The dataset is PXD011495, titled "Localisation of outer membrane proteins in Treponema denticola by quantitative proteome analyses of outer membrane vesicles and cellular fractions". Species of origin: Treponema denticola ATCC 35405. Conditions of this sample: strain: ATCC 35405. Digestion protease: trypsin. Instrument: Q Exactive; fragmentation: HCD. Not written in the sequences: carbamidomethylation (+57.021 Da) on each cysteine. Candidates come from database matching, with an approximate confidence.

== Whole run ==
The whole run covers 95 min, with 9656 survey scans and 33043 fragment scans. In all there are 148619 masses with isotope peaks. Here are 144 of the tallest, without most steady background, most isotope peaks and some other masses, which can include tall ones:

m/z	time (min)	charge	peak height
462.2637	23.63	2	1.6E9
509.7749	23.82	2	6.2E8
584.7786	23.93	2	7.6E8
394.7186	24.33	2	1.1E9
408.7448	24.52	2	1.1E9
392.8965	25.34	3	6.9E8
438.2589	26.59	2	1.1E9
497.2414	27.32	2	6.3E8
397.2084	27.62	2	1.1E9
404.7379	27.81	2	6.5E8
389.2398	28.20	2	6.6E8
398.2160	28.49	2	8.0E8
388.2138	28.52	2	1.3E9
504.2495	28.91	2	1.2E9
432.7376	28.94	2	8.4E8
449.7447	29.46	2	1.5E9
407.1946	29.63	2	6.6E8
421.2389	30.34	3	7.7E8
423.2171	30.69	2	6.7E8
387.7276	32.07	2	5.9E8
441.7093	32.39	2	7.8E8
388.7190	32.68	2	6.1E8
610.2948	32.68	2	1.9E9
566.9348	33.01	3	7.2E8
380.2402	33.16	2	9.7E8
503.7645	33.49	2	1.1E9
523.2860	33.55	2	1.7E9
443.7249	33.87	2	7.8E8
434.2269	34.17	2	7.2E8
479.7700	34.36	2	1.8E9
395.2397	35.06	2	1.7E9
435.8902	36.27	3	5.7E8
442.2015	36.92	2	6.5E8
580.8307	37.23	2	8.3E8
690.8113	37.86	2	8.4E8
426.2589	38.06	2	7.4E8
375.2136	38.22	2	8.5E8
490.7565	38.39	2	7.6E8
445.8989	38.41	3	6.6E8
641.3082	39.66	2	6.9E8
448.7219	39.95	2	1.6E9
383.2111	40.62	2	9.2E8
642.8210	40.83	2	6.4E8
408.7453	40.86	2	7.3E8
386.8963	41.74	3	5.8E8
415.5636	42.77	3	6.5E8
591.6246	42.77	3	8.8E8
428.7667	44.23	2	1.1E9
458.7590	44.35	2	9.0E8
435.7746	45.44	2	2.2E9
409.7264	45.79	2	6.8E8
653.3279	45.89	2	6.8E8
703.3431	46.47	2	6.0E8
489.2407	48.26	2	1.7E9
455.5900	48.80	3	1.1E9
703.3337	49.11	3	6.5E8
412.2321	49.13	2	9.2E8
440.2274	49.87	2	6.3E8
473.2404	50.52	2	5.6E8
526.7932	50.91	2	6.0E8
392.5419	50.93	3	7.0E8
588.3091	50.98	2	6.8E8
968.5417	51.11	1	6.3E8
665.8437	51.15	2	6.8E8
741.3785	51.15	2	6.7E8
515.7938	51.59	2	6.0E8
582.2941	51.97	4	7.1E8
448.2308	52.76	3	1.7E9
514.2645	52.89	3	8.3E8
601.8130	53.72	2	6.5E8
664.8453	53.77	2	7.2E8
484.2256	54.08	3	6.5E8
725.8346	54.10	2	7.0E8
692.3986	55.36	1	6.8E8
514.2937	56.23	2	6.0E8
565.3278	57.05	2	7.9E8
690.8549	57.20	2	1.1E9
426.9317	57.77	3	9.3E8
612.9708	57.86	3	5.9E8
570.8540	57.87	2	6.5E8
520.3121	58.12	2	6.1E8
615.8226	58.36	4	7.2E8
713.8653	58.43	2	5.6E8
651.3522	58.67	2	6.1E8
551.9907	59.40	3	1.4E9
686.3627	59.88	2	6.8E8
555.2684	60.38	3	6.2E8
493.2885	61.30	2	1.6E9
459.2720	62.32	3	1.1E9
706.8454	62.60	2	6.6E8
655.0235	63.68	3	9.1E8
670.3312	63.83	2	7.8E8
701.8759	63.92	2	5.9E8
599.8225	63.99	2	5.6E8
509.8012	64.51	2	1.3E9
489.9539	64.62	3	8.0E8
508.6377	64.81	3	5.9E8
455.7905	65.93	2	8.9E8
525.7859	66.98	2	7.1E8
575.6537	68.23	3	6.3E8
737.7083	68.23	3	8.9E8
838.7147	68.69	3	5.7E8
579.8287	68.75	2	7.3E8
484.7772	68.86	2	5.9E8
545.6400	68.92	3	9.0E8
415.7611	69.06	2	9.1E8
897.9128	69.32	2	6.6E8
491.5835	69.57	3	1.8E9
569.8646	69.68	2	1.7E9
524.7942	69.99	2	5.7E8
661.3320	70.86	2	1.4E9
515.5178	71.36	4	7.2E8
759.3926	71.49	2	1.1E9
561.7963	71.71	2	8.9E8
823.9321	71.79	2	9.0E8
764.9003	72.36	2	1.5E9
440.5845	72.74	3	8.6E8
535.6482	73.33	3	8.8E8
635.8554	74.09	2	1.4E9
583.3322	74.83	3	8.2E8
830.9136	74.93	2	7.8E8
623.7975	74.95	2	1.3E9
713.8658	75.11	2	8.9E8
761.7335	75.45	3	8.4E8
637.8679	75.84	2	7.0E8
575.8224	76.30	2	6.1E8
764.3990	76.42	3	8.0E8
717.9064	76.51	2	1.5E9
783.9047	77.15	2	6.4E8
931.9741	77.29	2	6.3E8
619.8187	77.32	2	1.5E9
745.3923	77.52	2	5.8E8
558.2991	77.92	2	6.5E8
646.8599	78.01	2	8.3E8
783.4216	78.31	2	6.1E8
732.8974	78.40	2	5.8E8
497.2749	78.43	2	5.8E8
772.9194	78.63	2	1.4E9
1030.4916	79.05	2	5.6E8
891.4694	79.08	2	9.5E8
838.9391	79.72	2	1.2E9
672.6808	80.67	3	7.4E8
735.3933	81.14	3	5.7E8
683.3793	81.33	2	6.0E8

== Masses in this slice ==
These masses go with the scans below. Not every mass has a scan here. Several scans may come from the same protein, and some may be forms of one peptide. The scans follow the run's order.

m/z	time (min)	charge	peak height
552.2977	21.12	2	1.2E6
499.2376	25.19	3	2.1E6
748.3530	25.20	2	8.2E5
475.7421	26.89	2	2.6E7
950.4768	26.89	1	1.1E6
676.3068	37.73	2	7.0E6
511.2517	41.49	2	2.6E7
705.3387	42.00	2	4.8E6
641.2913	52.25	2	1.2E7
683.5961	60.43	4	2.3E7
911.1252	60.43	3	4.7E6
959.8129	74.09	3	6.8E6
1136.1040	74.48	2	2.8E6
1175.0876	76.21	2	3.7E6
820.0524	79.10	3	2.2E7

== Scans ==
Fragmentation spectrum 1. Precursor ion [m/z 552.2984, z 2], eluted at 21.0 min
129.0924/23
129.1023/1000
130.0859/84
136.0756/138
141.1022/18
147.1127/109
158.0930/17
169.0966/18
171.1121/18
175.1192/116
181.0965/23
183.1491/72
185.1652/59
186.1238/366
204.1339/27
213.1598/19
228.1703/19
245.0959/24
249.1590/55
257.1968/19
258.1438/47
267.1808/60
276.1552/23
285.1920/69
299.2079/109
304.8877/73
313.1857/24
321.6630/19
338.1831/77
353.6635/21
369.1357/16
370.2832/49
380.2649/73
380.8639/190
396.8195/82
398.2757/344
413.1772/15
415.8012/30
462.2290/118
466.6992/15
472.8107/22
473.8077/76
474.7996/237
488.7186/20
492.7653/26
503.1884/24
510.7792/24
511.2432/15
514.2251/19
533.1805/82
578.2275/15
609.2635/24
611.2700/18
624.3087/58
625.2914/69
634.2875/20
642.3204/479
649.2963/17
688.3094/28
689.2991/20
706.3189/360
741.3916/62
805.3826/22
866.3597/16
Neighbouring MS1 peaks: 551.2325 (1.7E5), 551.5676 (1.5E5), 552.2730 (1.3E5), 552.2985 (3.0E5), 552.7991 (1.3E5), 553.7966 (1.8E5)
Assignment: IGKVPM[+15.9949]GSNGK (99%)
Protein: Dihydrolipoyl dehydrogenase (lpdA, Q73M80)
Explained peaks:
  129.1023 y1-H2O
  642.3204 y7-CH4SO
  186.1238 y2-H2O
  706.3189 y7
  398.2757 b4
  462.2290 y5
  299.2079 b3
  147.1127 y1
  130.0859 y1-NH3
  380.2649 b4-H2O
  285.1920 int. GKV
  741.3916 y8-CH4SO
  370.2832 a4
  688.3094 y7-H2O
  204.1339 y2
  609.2635 y6
  503.1884 int. PM[+15.9949]GSN
  805.3826 y8
  353.6635 y7++
  689.2991 y7-NH3
  321.6630 y7-CH4SO++
  171.1121 b2

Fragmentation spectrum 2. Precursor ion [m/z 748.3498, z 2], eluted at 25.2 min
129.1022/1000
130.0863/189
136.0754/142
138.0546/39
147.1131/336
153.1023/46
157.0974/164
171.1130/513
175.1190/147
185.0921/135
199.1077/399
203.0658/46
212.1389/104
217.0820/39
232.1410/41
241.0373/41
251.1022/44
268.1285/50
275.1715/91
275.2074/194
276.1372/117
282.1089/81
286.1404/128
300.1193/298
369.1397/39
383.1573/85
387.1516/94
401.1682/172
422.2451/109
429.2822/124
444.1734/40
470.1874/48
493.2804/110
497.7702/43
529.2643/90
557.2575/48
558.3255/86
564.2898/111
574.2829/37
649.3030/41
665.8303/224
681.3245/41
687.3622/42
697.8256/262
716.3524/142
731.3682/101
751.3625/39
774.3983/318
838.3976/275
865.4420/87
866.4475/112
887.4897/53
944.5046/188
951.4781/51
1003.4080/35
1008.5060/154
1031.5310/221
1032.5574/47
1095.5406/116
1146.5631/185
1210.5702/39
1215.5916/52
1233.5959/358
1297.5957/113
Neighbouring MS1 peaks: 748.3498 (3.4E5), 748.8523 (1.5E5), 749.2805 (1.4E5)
Assignment: TPSDSGLSEEAM[+15.9949]KK (99%)
Protein: Protein-export membrane protein SecG (secG, Q73NB7)
Explained peaks:
  129.1022 y1-H2O
  171.1130 a2
  199.1077 b2
  1233.5959 y12-CH4SO
  147.1131 y1
  774.3983 y7-CH4SO
  300.1193 int. PSD
  838.3976 y7
  697.8256 y13++
  665.8303 y13-CH4SO++
  1031.5310 y10-CH4SO
  275.2074 y2
  130.0863 y1-NH3
  944.5046 y9-CH4SO
  1146.5631 y11-CH4SO
  401.1682 b4
  1008.5060 y9
  716.3524 parent-CH4SO++
  286.1404 b3
  429.2822 y4-CH4SO
  1095.5406 y10
  1297.5957 y12
  493.2804 y4
  422.2451 y3
  387.1516 int. PSDS
  558.3255 y5-CH4SO
  383.1573 b4-H2O
  282.1089 int. PSD-H2O
  887.4897 y8-CH4SO
  951.4781 y8
  268.1285 b3-H2O
  557.2575 int. PSDSGL
  470.1874 b5-H2O
  649.3030 y12++
  444.1734 int. PSDSG
  1210.5702 y11
  751.3625 y6
  1003.4080 b10

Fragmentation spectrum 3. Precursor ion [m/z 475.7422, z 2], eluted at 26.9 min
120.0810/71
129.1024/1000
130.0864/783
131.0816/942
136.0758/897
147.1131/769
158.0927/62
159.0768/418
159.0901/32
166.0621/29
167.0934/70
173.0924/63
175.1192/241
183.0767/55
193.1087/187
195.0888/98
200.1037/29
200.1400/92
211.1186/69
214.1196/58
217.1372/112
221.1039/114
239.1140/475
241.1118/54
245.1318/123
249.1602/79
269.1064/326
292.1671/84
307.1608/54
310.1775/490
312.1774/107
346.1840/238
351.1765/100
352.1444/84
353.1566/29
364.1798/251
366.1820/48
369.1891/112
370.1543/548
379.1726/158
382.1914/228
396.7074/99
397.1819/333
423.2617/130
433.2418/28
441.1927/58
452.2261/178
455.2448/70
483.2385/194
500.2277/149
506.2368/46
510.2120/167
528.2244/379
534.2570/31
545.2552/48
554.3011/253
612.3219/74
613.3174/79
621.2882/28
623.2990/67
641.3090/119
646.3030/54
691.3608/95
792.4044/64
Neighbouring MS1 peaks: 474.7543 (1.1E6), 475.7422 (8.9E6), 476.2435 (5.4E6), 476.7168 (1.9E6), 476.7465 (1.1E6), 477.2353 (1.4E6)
Assignment: SATHMIYK (99%)
Protein: Dihydrolipoyl dehydrogenase (lpdA, Q73M80)
Explained peaks:
  129.1024 y1-H2O
  131.0816 a2
  136.0758 imm(Y)
  130.0864 y1-NH3
  147.1131 y1
  370.1543 int. THM
  310.1775 y2
  239.1140 int. TH
  159.0768 b2
  528.2244 b5
  397.1819 b4
  269.1064 int. HM
  554.3011 y4
  346.1840 y5++
  382.1914 int. HMI
  483.2385 int. THMI
  510.2120 b5-H2O
  379.1726 b4-H2O
  500.2277 a5
  423.2617 y3
  245.1318 int. MI
  641.3090 b6
  221.1039 int. TH-H2O
  217.1372 int. MI-CO
  369.1891 a4
  396.7074 y6++
  691.3608 y5
  292.1671 y2-H2O
  352.1444 int. THM-H2O
  613.3174 a6
  211.1186 int. TH-CO
  623.2990 b6-H2O
  792.4044 y6
  173.0924 int. AT
  441.1927 int. ATHM
  241.1118 int. HM-CO
  545.2552 int. HMIY

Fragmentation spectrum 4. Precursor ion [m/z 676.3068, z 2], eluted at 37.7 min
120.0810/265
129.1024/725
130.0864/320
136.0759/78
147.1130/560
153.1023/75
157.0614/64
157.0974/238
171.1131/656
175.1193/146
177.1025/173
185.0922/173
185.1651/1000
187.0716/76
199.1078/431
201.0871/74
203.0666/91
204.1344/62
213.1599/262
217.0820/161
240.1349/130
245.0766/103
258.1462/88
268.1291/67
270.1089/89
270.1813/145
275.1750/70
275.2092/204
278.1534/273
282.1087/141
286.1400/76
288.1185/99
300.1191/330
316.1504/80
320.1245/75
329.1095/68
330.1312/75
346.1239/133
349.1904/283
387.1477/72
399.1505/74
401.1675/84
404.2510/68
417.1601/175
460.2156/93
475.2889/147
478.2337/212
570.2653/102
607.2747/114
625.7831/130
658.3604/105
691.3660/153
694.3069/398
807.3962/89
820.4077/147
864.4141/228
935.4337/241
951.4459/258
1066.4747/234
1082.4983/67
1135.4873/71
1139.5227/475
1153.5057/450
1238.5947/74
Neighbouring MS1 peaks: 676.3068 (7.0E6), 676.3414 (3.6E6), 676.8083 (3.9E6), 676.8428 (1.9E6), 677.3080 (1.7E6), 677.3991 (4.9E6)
Relative to scan 2, the neutral mass is about 144.09 Da lighter. Recurring here: scan 2's b2, b3, b4 and y1. Shifted by that mass: that scan's y3 to 278.1534 (y2 here), y4 to 349.1904 (y3 here), y6 to 607.2747 (y5 here), y7 to 694.3069 (y6 here), y8 to 807.3962 (y7 here).
Assignment: TPSDSGLSEEAMK (99%)
Protein: Protein-export membrane protein SecG (secG, Q73NB7)
Explained peaks:
  129.1024 y1-H2O
  171.1131 a2
  147.1130 y1
  1153.5057 y11
  199.1078 b2
  694.3069 y6
  300.1191 int. PSD
  130.0864 y1-NH3
  349.1904 y3
  278.1534 y2
  951.4459 y9
  157.0974 int. PS-CO
  1066.4747 y10
  864.4141 y8
  478.2337 y4
  417.1601 int. SEEA
  185.0922 int. PS
  217.0820 int. SE
  282.1087 int. PSD-H2O
  346.1239 int. SEE
  625.7831 y12++
  607.2747 y5
  203.0666 int. SD
  807.3962 y7
  258.1462 a3
  401.1675 b4
  286.1400 b3
  330.1312 int. EEA
  201.0871 int. EA
  1135.4873 y11-H2O
  268.1291 b3-H2O

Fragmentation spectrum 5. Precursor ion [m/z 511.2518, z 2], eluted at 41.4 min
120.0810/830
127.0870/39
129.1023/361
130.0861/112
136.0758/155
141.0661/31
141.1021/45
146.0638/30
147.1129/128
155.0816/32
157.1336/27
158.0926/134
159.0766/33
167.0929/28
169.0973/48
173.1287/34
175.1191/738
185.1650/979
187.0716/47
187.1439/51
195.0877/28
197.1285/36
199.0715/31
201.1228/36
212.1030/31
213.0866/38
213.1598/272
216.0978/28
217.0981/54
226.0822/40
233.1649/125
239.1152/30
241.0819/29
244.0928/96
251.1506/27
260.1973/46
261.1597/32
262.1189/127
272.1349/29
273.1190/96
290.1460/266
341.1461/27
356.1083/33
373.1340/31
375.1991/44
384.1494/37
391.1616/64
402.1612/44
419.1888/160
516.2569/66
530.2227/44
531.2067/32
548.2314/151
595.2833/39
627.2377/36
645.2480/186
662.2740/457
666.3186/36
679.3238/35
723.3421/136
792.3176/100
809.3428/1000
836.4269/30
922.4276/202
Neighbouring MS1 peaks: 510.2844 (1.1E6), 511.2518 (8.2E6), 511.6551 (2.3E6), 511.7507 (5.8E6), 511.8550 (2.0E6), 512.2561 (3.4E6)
Assignment: VLFNEEDR (99%)
Protein: Dihydrolipoyl dehydrogenase (lpdA, Q73M80)
Explained peaks:
  809.3428 y6
  185.1650 a2
  120.0810 imm(F)
  175.1191 y1
  662.2740 y5
  213.1598 b2
  290.1460 y2
  922.4276 y7
  645.2480 y5-NH3
  419.1888 y3
  548.2314 y4
  158.0926 y1-NH3
  262.1189 int. FN
  233.1649 int. LF-CO
  792.3176 y6-NH3
  244.0928 int. NE
  273.1190 y2-NH3
  391.1616 int. FNE
  530.2227 y4-H2O
  402.1612 y3-NH3
  226.0822 int. NE-H2O
  531.2067 y4-NH3
  261.1597 int. LF
  373.1340 int. NEE
  272.1349 y2-H2O
  216.0978 int. NE-CO

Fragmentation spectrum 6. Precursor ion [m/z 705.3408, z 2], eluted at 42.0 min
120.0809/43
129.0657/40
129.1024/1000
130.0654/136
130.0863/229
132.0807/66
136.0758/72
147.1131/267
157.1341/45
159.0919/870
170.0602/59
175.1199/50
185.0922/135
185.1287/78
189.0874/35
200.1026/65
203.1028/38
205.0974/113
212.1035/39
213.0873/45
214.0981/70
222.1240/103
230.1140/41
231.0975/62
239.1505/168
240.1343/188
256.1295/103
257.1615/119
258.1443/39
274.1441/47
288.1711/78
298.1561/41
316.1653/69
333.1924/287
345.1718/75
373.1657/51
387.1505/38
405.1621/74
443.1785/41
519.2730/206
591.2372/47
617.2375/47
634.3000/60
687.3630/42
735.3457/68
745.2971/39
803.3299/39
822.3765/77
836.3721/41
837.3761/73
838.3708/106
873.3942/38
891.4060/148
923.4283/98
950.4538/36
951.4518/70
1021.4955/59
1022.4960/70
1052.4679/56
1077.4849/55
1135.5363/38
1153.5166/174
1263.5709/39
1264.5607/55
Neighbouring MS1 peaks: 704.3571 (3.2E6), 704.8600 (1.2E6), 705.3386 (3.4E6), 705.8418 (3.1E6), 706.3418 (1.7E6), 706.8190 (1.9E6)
Assignment: KQTETSTDWWK (99%)
Protein: Protein-export membrane protein SecG (secG, Q73NB7)
Explained peaks:
  129.1024 y1-H2O
  159.0919 imm(W)
  333.1924 y2
  147.1131 y1
  130.0863 y1-NH3
  519.2730 y3
  240.1343 b2-NH3
  1153.5166 y9
  239.1505 b2-H2O
  891.4060 b8
  257.1615 b2
  923.4283 y7
  822.3765 y6
  345.1718 int. WW-CO
  405.1621 int. TSTD
  316.1653 y2-NH3
  735.3457 y5
  231.0975 int. TE
  634.3000 y4
  1052.4679 y8
  1077.4849 b9
  1264.5607 y10-NH3
  373.1657 int. WW
  213.0873 int. TE-H2O
  230.1140 int. QT
  1263.5709 b10
  212.1035 int. QT-H2O
  873.3942 b8-H2O
  203.1028 int. TE-CO
  189.0874 int. TS

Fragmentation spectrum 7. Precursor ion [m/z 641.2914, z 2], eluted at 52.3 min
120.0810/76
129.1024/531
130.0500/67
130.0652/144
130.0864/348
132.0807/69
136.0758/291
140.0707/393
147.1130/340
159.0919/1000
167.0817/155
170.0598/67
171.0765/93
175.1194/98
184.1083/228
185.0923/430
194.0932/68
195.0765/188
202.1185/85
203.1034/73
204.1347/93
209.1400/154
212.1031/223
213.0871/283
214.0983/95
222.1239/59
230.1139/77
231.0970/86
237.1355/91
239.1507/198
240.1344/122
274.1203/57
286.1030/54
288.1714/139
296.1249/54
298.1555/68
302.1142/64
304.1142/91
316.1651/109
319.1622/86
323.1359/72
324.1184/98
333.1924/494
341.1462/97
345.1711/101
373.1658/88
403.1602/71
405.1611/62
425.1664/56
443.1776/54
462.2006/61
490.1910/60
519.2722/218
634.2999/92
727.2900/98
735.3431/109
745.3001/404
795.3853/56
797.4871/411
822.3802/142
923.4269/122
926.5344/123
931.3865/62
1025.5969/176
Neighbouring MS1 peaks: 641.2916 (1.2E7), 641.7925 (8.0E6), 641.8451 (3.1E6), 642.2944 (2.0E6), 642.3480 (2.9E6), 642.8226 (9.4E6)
Against scan 6, this peptide measures about 128.10 Da lighter. Recurring here: that scan's y1, y2, y3, y4, y5, y6 and y7.
Assignment: QTETSTDWWK (99%)
Protein: Protein-export membrane protein SecG (secG, Q73NB7)
Explained peaks:
  159.0919 imm(W)
  129.1024 y1-H2O
  333.1924 y2
  745.3001 b7-H2O
  130.0864 y1-NH3
  147.1130 y1
  213.0871 b2-NH3
  212.1031 b2-H2O
  519.2722 y3
  822.3802 y6
  923.4269 y7
  316.1651 y2-NH3
  735.3431 y5
  345.1711 int. WW-CO
  341.1462 b3-H2O
  634.2999 y4
  304.1142 int. STD
  373.1658 int. WW
  231.0970 int. TE
  202.1185 a2
  230.1139 b2
  203.1034 int. TE-CO
  403.1602 int. TDW
  302.1142 int. DW
  405.1611 int. TSTD
  931.3865 b8-H2O
  490.1910 int. STDW
  274.1203 int. DW-CO
  443.1776 b4-NH3
  286.1030 int. STD-H2O

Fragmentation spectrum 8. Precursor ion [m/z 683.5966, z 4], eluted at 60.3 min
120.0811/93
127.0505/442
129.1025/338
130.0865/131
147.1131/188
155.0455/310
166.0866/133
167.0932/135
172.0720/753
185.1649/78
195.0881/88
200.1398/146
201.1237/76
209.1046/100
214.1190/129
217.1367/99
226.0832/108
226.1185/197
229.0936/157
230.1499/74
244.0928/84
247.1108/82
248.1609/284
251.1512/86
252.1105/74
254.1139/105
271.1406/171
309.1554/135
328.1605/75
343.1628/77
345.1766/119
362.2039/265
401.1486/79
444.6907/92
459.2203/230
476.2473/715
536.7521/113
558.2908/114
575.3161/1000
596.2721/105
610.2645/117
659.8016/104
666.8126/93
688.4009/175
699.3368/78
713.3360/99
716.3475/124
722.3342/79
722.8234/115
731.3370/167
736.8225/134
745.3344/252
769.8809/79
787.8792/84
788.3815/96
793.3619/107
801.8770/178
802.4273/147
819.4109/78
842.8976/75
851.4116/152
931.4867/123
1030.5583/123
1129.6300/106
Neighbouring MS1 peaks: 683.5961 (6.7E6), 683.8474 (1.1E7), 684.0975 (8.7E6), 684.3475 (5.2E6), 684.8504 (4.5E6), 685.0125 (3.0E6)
Assignment: GNVM[+15.9949]LAHNAENQGHLVVENIVNNTK (99%)
Protein: Dihydrolipoyl dehydrogenase (lpdA, Q73M80)
Explained peaks:
  575.3161 y5
  172.0720 b2
  476.2473 y4
  129.1025 y1-H2O
  155.0455 b2-NH3
  248.1609 y2
  362.2039 y3
  745.3344 b14++
  459.2203 y4-NH3
  147.1131 y1
  801.8770 b15++
  688.4009 y6
  271.1406 b3
  229.0936 int. NN
  851.4116 b16++
  167.0932 int. GH-CO
  736.8225 b14-NH3++
  130.0865 y1-NH3
  214.1190 int. NV
  931.4867 y8
  1030.5583 y9
  345.1766 y3-NH3
  558.2908 y5-NH3
  226.0832 int. EN-H2O
  793.3619 b15-NH3++
  1129.6300 y10
  254.1139 b3-NH3
  209.1046 int. AH
  195.0881 int. GH
  251.1512 int. HL
  244.0928 int. EN
  247.1108 int. VM[+15.9949]
  722.3342 b7-NH3
  401.1486 b4-NH3
  343.1628 int. VEN
  328.1605 int. VNN
  842.8976 b16-NH3++
  230.1499 y2-H2O
  252.1105 int. HN

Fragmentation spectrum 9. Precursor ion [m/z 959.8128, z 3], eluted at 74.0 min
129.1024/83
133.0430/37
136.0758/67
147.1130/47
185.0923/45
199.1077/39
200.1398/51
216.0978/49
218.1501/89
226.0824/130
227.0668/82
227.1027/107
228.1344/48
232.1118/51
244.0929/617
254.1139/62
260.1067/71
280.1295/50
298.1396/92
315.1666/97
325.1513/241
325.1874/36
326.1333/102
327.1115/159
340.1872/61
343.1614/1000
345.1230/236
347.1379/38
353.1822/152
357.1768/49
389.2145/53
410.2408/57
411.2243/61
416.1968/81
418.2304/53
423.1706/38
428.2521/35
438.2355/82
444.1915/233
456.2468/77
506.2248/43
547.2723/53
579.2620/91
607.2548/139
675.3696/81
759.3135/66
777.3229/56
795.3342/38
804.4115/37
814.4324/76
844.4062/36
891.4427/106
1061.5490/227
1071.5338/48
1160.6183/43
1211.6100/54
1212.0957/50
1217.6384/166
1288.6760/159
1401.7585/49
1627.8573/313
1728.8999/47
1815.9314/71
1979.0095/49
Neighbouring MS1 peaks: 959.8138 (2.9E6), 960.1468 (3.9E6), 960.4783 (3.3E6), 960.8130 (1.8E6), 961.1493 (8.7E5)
Assignment: QDVIPSCVYSTPEIAGVGLSEKEAEAK (99%)
Protein: Dihydrolipoyl dehydrogenase (lpdA, Q73M80)
Explained peaks:
  343.1614 b3
  244.0929 b2
  1627.8573 y16
  325.1513 b3-H2O
  345.1230 int. PSC
  444.1915 int. PSCV
  1061.5490 y10
  1217.6384 y12
  327.1115 int. PSC-H2O
  1288.6760 y13
  607.2548 int. PSCVY
  226.0824 b2-H2O
  227.1027 int. PE
  891.4427 y8
  326.1333 b3-NH3
  315.1666 a3
  218.1501 y2
  129.1024 y1-H2O
  227.0668 b2-NH3
  438.2355 b4-H2O
  675.3696 y6
  456.2468 b4
  814.4324 y16++
  260.1067 int. CV
  1815.9314 y18
  136.0758 imm(Y)
  340.1872 int. PEI
  411.2243 int. PEIA
  418.2304 y4
  547.2723 y5
  200.1398 y2-H2O
  232.1118 int. CV-CO
  1401.7585 y14
  1979.0095 y19
  216.0978 a2
  228.1344 int. AGV
  1728.8999 y17
  147.1130 y1
  185.0923 int. PS
  1160.6183 y11
  199.1077 int. TP
  347.1379 int. SCV
  423.1706 int. CVY
  804.4115 y7
  133.0430 imm(C(cam))
  428.2521 a4

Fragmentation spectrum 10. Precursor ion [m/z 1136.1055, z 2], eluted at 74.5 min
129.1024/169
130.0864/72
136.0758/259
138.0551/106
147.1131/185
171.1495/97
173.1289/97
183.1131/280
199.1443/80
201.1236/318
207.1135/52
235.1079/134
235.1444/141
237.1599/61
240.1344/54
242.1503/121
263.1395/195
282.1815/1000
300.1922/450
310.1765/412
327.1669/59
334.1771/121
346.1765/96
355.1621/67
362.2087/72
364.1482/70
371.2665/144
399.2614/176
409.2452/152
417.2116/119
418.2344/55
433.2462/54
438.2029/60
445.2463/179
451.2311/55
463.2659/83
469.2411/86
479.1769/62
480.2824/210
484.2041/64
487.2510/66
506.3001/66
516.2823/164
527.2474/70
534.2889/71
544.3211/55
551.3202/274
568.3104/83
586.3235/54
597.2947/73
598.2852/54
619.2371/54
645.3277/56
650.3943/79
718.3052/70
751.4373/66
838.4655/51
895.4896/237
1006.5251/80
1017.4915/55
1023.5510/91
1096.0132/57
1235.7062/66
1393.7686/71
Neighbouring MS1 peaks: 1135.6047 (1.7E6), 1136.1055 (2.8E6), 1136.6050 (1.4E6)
Assignment: no reliable match

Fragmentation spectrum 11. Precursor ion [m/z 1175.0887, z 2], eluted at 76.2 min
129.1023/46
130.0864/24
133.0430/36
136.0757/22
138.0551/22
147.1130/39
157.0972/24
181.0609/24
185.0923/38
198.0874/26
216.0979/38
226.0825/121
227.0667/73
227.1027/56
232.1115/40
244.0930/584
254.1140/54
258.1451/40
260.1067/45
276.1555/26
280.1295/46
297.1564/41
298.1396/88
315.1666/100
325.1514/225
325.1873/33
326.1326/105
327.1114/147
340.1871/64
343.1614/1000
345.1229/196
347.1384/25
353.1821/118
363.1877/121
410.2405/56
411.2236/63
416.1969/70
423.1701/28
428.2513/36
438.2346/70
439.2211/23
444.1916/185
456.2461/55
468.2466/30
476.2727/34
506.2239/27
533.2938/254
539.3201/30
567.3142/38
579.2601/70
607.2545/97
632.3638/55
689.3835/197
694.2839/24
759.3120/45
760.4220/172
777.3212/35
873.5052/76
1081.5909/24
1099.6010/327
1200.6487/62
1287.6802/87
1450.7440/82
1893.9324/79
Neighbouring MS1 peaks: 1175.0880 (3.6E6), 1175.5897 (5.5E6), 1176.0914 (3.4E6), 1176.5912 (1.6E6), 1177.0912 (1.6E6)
Relative to scan 9, the neutral mass is about 528.25 Da lighter. The peaks in common include scan 9's b2, b3, b4 and y1. Moved by the same mass: scan 9's y7 to 276.1555 (y2 here), y8 to 363.1877 (y3 here), y10 to 533.2938 (y5 here), y11 to 632.3638 (y6 here), y12 to 689.3835 (y7 here).
Assignment: QDVIPSCVYSTPEIAGVGLSEK (99%)
Protein: Dihydrolipoyl dehydrogenase (lpdA, Q73M80)
Explained peaks:
  343.1614 b3
  244.0930 b2
  1099.6010 y11
  533.2938 y5
  325.1514 b3-H2O
  689.3835 y7
  345.1229 int. PSC
  444.1916 int. PSCV
  760.4220 y8
  327.1114 int. PSC-H2O
  226.0825 b2-H2O
  363.1877 y3
  326.1326 b3-NH3
  315.1666 a3
  607.2545 int. PSCVY
  1287.6802 y13
  1450.7440 y14
  1893.9324 y18
  873.5052 y9
  227.0667 b2-NH3
  438.2346 b4-H2O
  340.1871 int. PEI
  411.2236 int. PEIA
  1200.6487 y12
  227.1027 int. PE
  632.3638 y6
  456.2461 b4
  129.1023 y1-H2O
  260.1067 int. CV
  258.1451 y2-H2O
  232.1115 int. CV-CO
  147.1130 y1
  567.3142 int. PEIAGV
  185.0923 int. PS
  216.0979 a2
  133.0430 imm(C(cam))
  428.2513 a4
  476.2727 y4
  468.2466 int. PEIAG
  423.1701 int. CVY
  276.1555 y2
  347.1384 int. SCV
  1081.5909 y11-H2O
  694.2839 int. PSCVYS
  157.0972 int. GV
  130.0864 y1-NH3
  439.2211 b4-NH3
  136.0757 imm(Y)

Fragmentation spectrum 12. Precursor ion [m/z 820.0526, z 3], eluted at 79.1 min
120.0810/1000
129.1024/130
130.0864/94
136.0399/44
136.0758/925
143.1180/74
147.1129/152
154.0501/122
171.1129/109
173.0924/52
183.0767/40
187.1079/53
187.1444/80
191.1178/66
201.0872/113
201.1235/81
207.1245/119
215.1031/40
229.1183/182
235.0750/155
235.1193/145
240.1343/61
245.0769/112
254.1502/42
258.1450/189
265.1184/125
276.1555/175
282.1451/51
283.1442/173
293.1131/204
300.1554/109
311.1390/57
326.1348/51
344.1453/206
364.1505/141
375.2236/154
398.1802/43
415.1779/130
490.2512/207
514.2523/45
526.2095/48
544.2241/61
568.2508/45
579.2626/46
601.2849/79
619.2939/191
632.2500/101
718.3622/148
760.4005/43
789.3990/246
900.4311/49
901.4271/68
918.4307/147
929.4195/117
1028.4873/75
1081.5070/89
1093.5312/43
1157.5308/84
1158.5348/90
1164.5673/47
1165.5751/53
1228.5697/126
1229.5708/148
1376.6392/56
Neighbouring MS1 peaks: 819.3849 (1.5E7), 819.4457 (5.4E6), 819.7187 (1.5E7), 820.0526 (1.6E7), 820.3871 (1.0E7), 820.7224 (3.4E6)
Assignment: SM[+15.9949]YPHPTVVEAFYEAVEDVEK selected as M+2 (99%)
Protein: Dihydrolipoyl dehydrogenase (lpdA, Q73M80)
Explained peaks:
  120.0810 imm(F)
  136.0758 imm(Y)
  789.3990 y7
  490.2512 y4
  344.1453 int. VED
  293.1131 int. YE
  619.2939 y5
  258.1450 y2-H2O
  229.1183 int. VE
  276.1555 y2
  283.1442 int. FY-CO
  235.0750 b2
  375.2236 y3
  147.1129 y1
  718.3622 y6
  1229.5708 b11 isotope
  235.1193 int. PH
  364.1505 int. YEA
  129.1024 y1-H2O
  1228.5697 b11
  265.1184 int. YE-CO
  207.1245 int. PH-CO
  929.4195 b8
  201.0872 int. EA
  245.0769 int. ED
  171.1129 int. AV
  300.1554 int. VEA
  632.2500 b5
  130.0864 y1-NH3
  1158.5348 b10 isotope
  1081.5070 y9
  1157.5308 b10
  201.1235 int. TV
  601.2849 y5-H2O
  1028.4873 b9
  143.1180 int. AV-CO
  901.4271 a8
  311.1390 int. FY
  187.1079 int. DV-CO
  1165.5751 b11-CH4SO isotope
  173.0924 int. EA-CO
  326.1348 int. VED-H2O
  282.1451 int. VEA-H2O
  900.4311 y8-H2O
  1164.5673 b11-CH4SO
  568.2508 b5-CH4SO
  398.1802 int. YPH
  1093.5312 b10-CH4SO
  215.1031 int. DV
  183.0767 int. EA-H2O

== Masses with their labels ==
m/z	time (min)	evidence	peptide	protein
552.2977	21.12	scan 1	IGKVPM[+15.9949]GSNGK	lpdA
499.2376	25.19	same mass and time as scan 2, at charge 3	TPSDSGLSEEAM[+15.9949]KK	secG
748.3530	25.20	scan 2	TPSDSGLSEEAM[+15.9949]KK	secG
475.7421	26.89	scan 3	SATHMIYK	lpdA
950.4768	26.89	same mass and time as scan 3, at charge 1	SATHMIYK	lpdA
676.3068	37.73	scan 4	TPSDSGLSEEAMK	secG
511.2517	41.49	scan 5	VLFNEEDR	lpdA
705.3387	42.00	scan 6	KQTETSTDWWK	secG
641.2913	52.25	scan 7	QTETSTDWWK	secG
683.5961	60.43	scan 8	GNVM[+15.9949]LAHNAENQGHLVVENIVNNTK	lpdA
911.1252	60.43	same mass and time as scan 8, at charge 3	GNVM[+15.9949]LAHNAENQGHLVVENIVNNTK	lpdA
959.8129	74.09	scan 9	QDVIPSCVYSTPEIAGVGLSEKEAEAK	lpdA
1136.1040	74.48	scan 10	no label	-
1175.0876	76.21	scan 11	QDVIPSCVYSTPEIAGVGLSEK	lpdA
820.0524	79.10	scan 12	SM[+15.9949]YPHPTVVEAFYEAVEDVEK selected as M+2	lpdA

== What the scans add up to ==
- Scans 1, 3, 5, 8, 9, 11 and 12: 7 peptides of Dihydrolipoyl dehydrogenase (lpdA, Q73M80). These scans cover residues 300-324, 328-354, 360-370, 383-390 and 424-452 of its 453 residues.
- Scans 2, 4, 6 and 7: 4 peptides of Protein-export membrane protein SecG (secG, Q73NB7). These scans cover residues 77-100 of its 116 residues.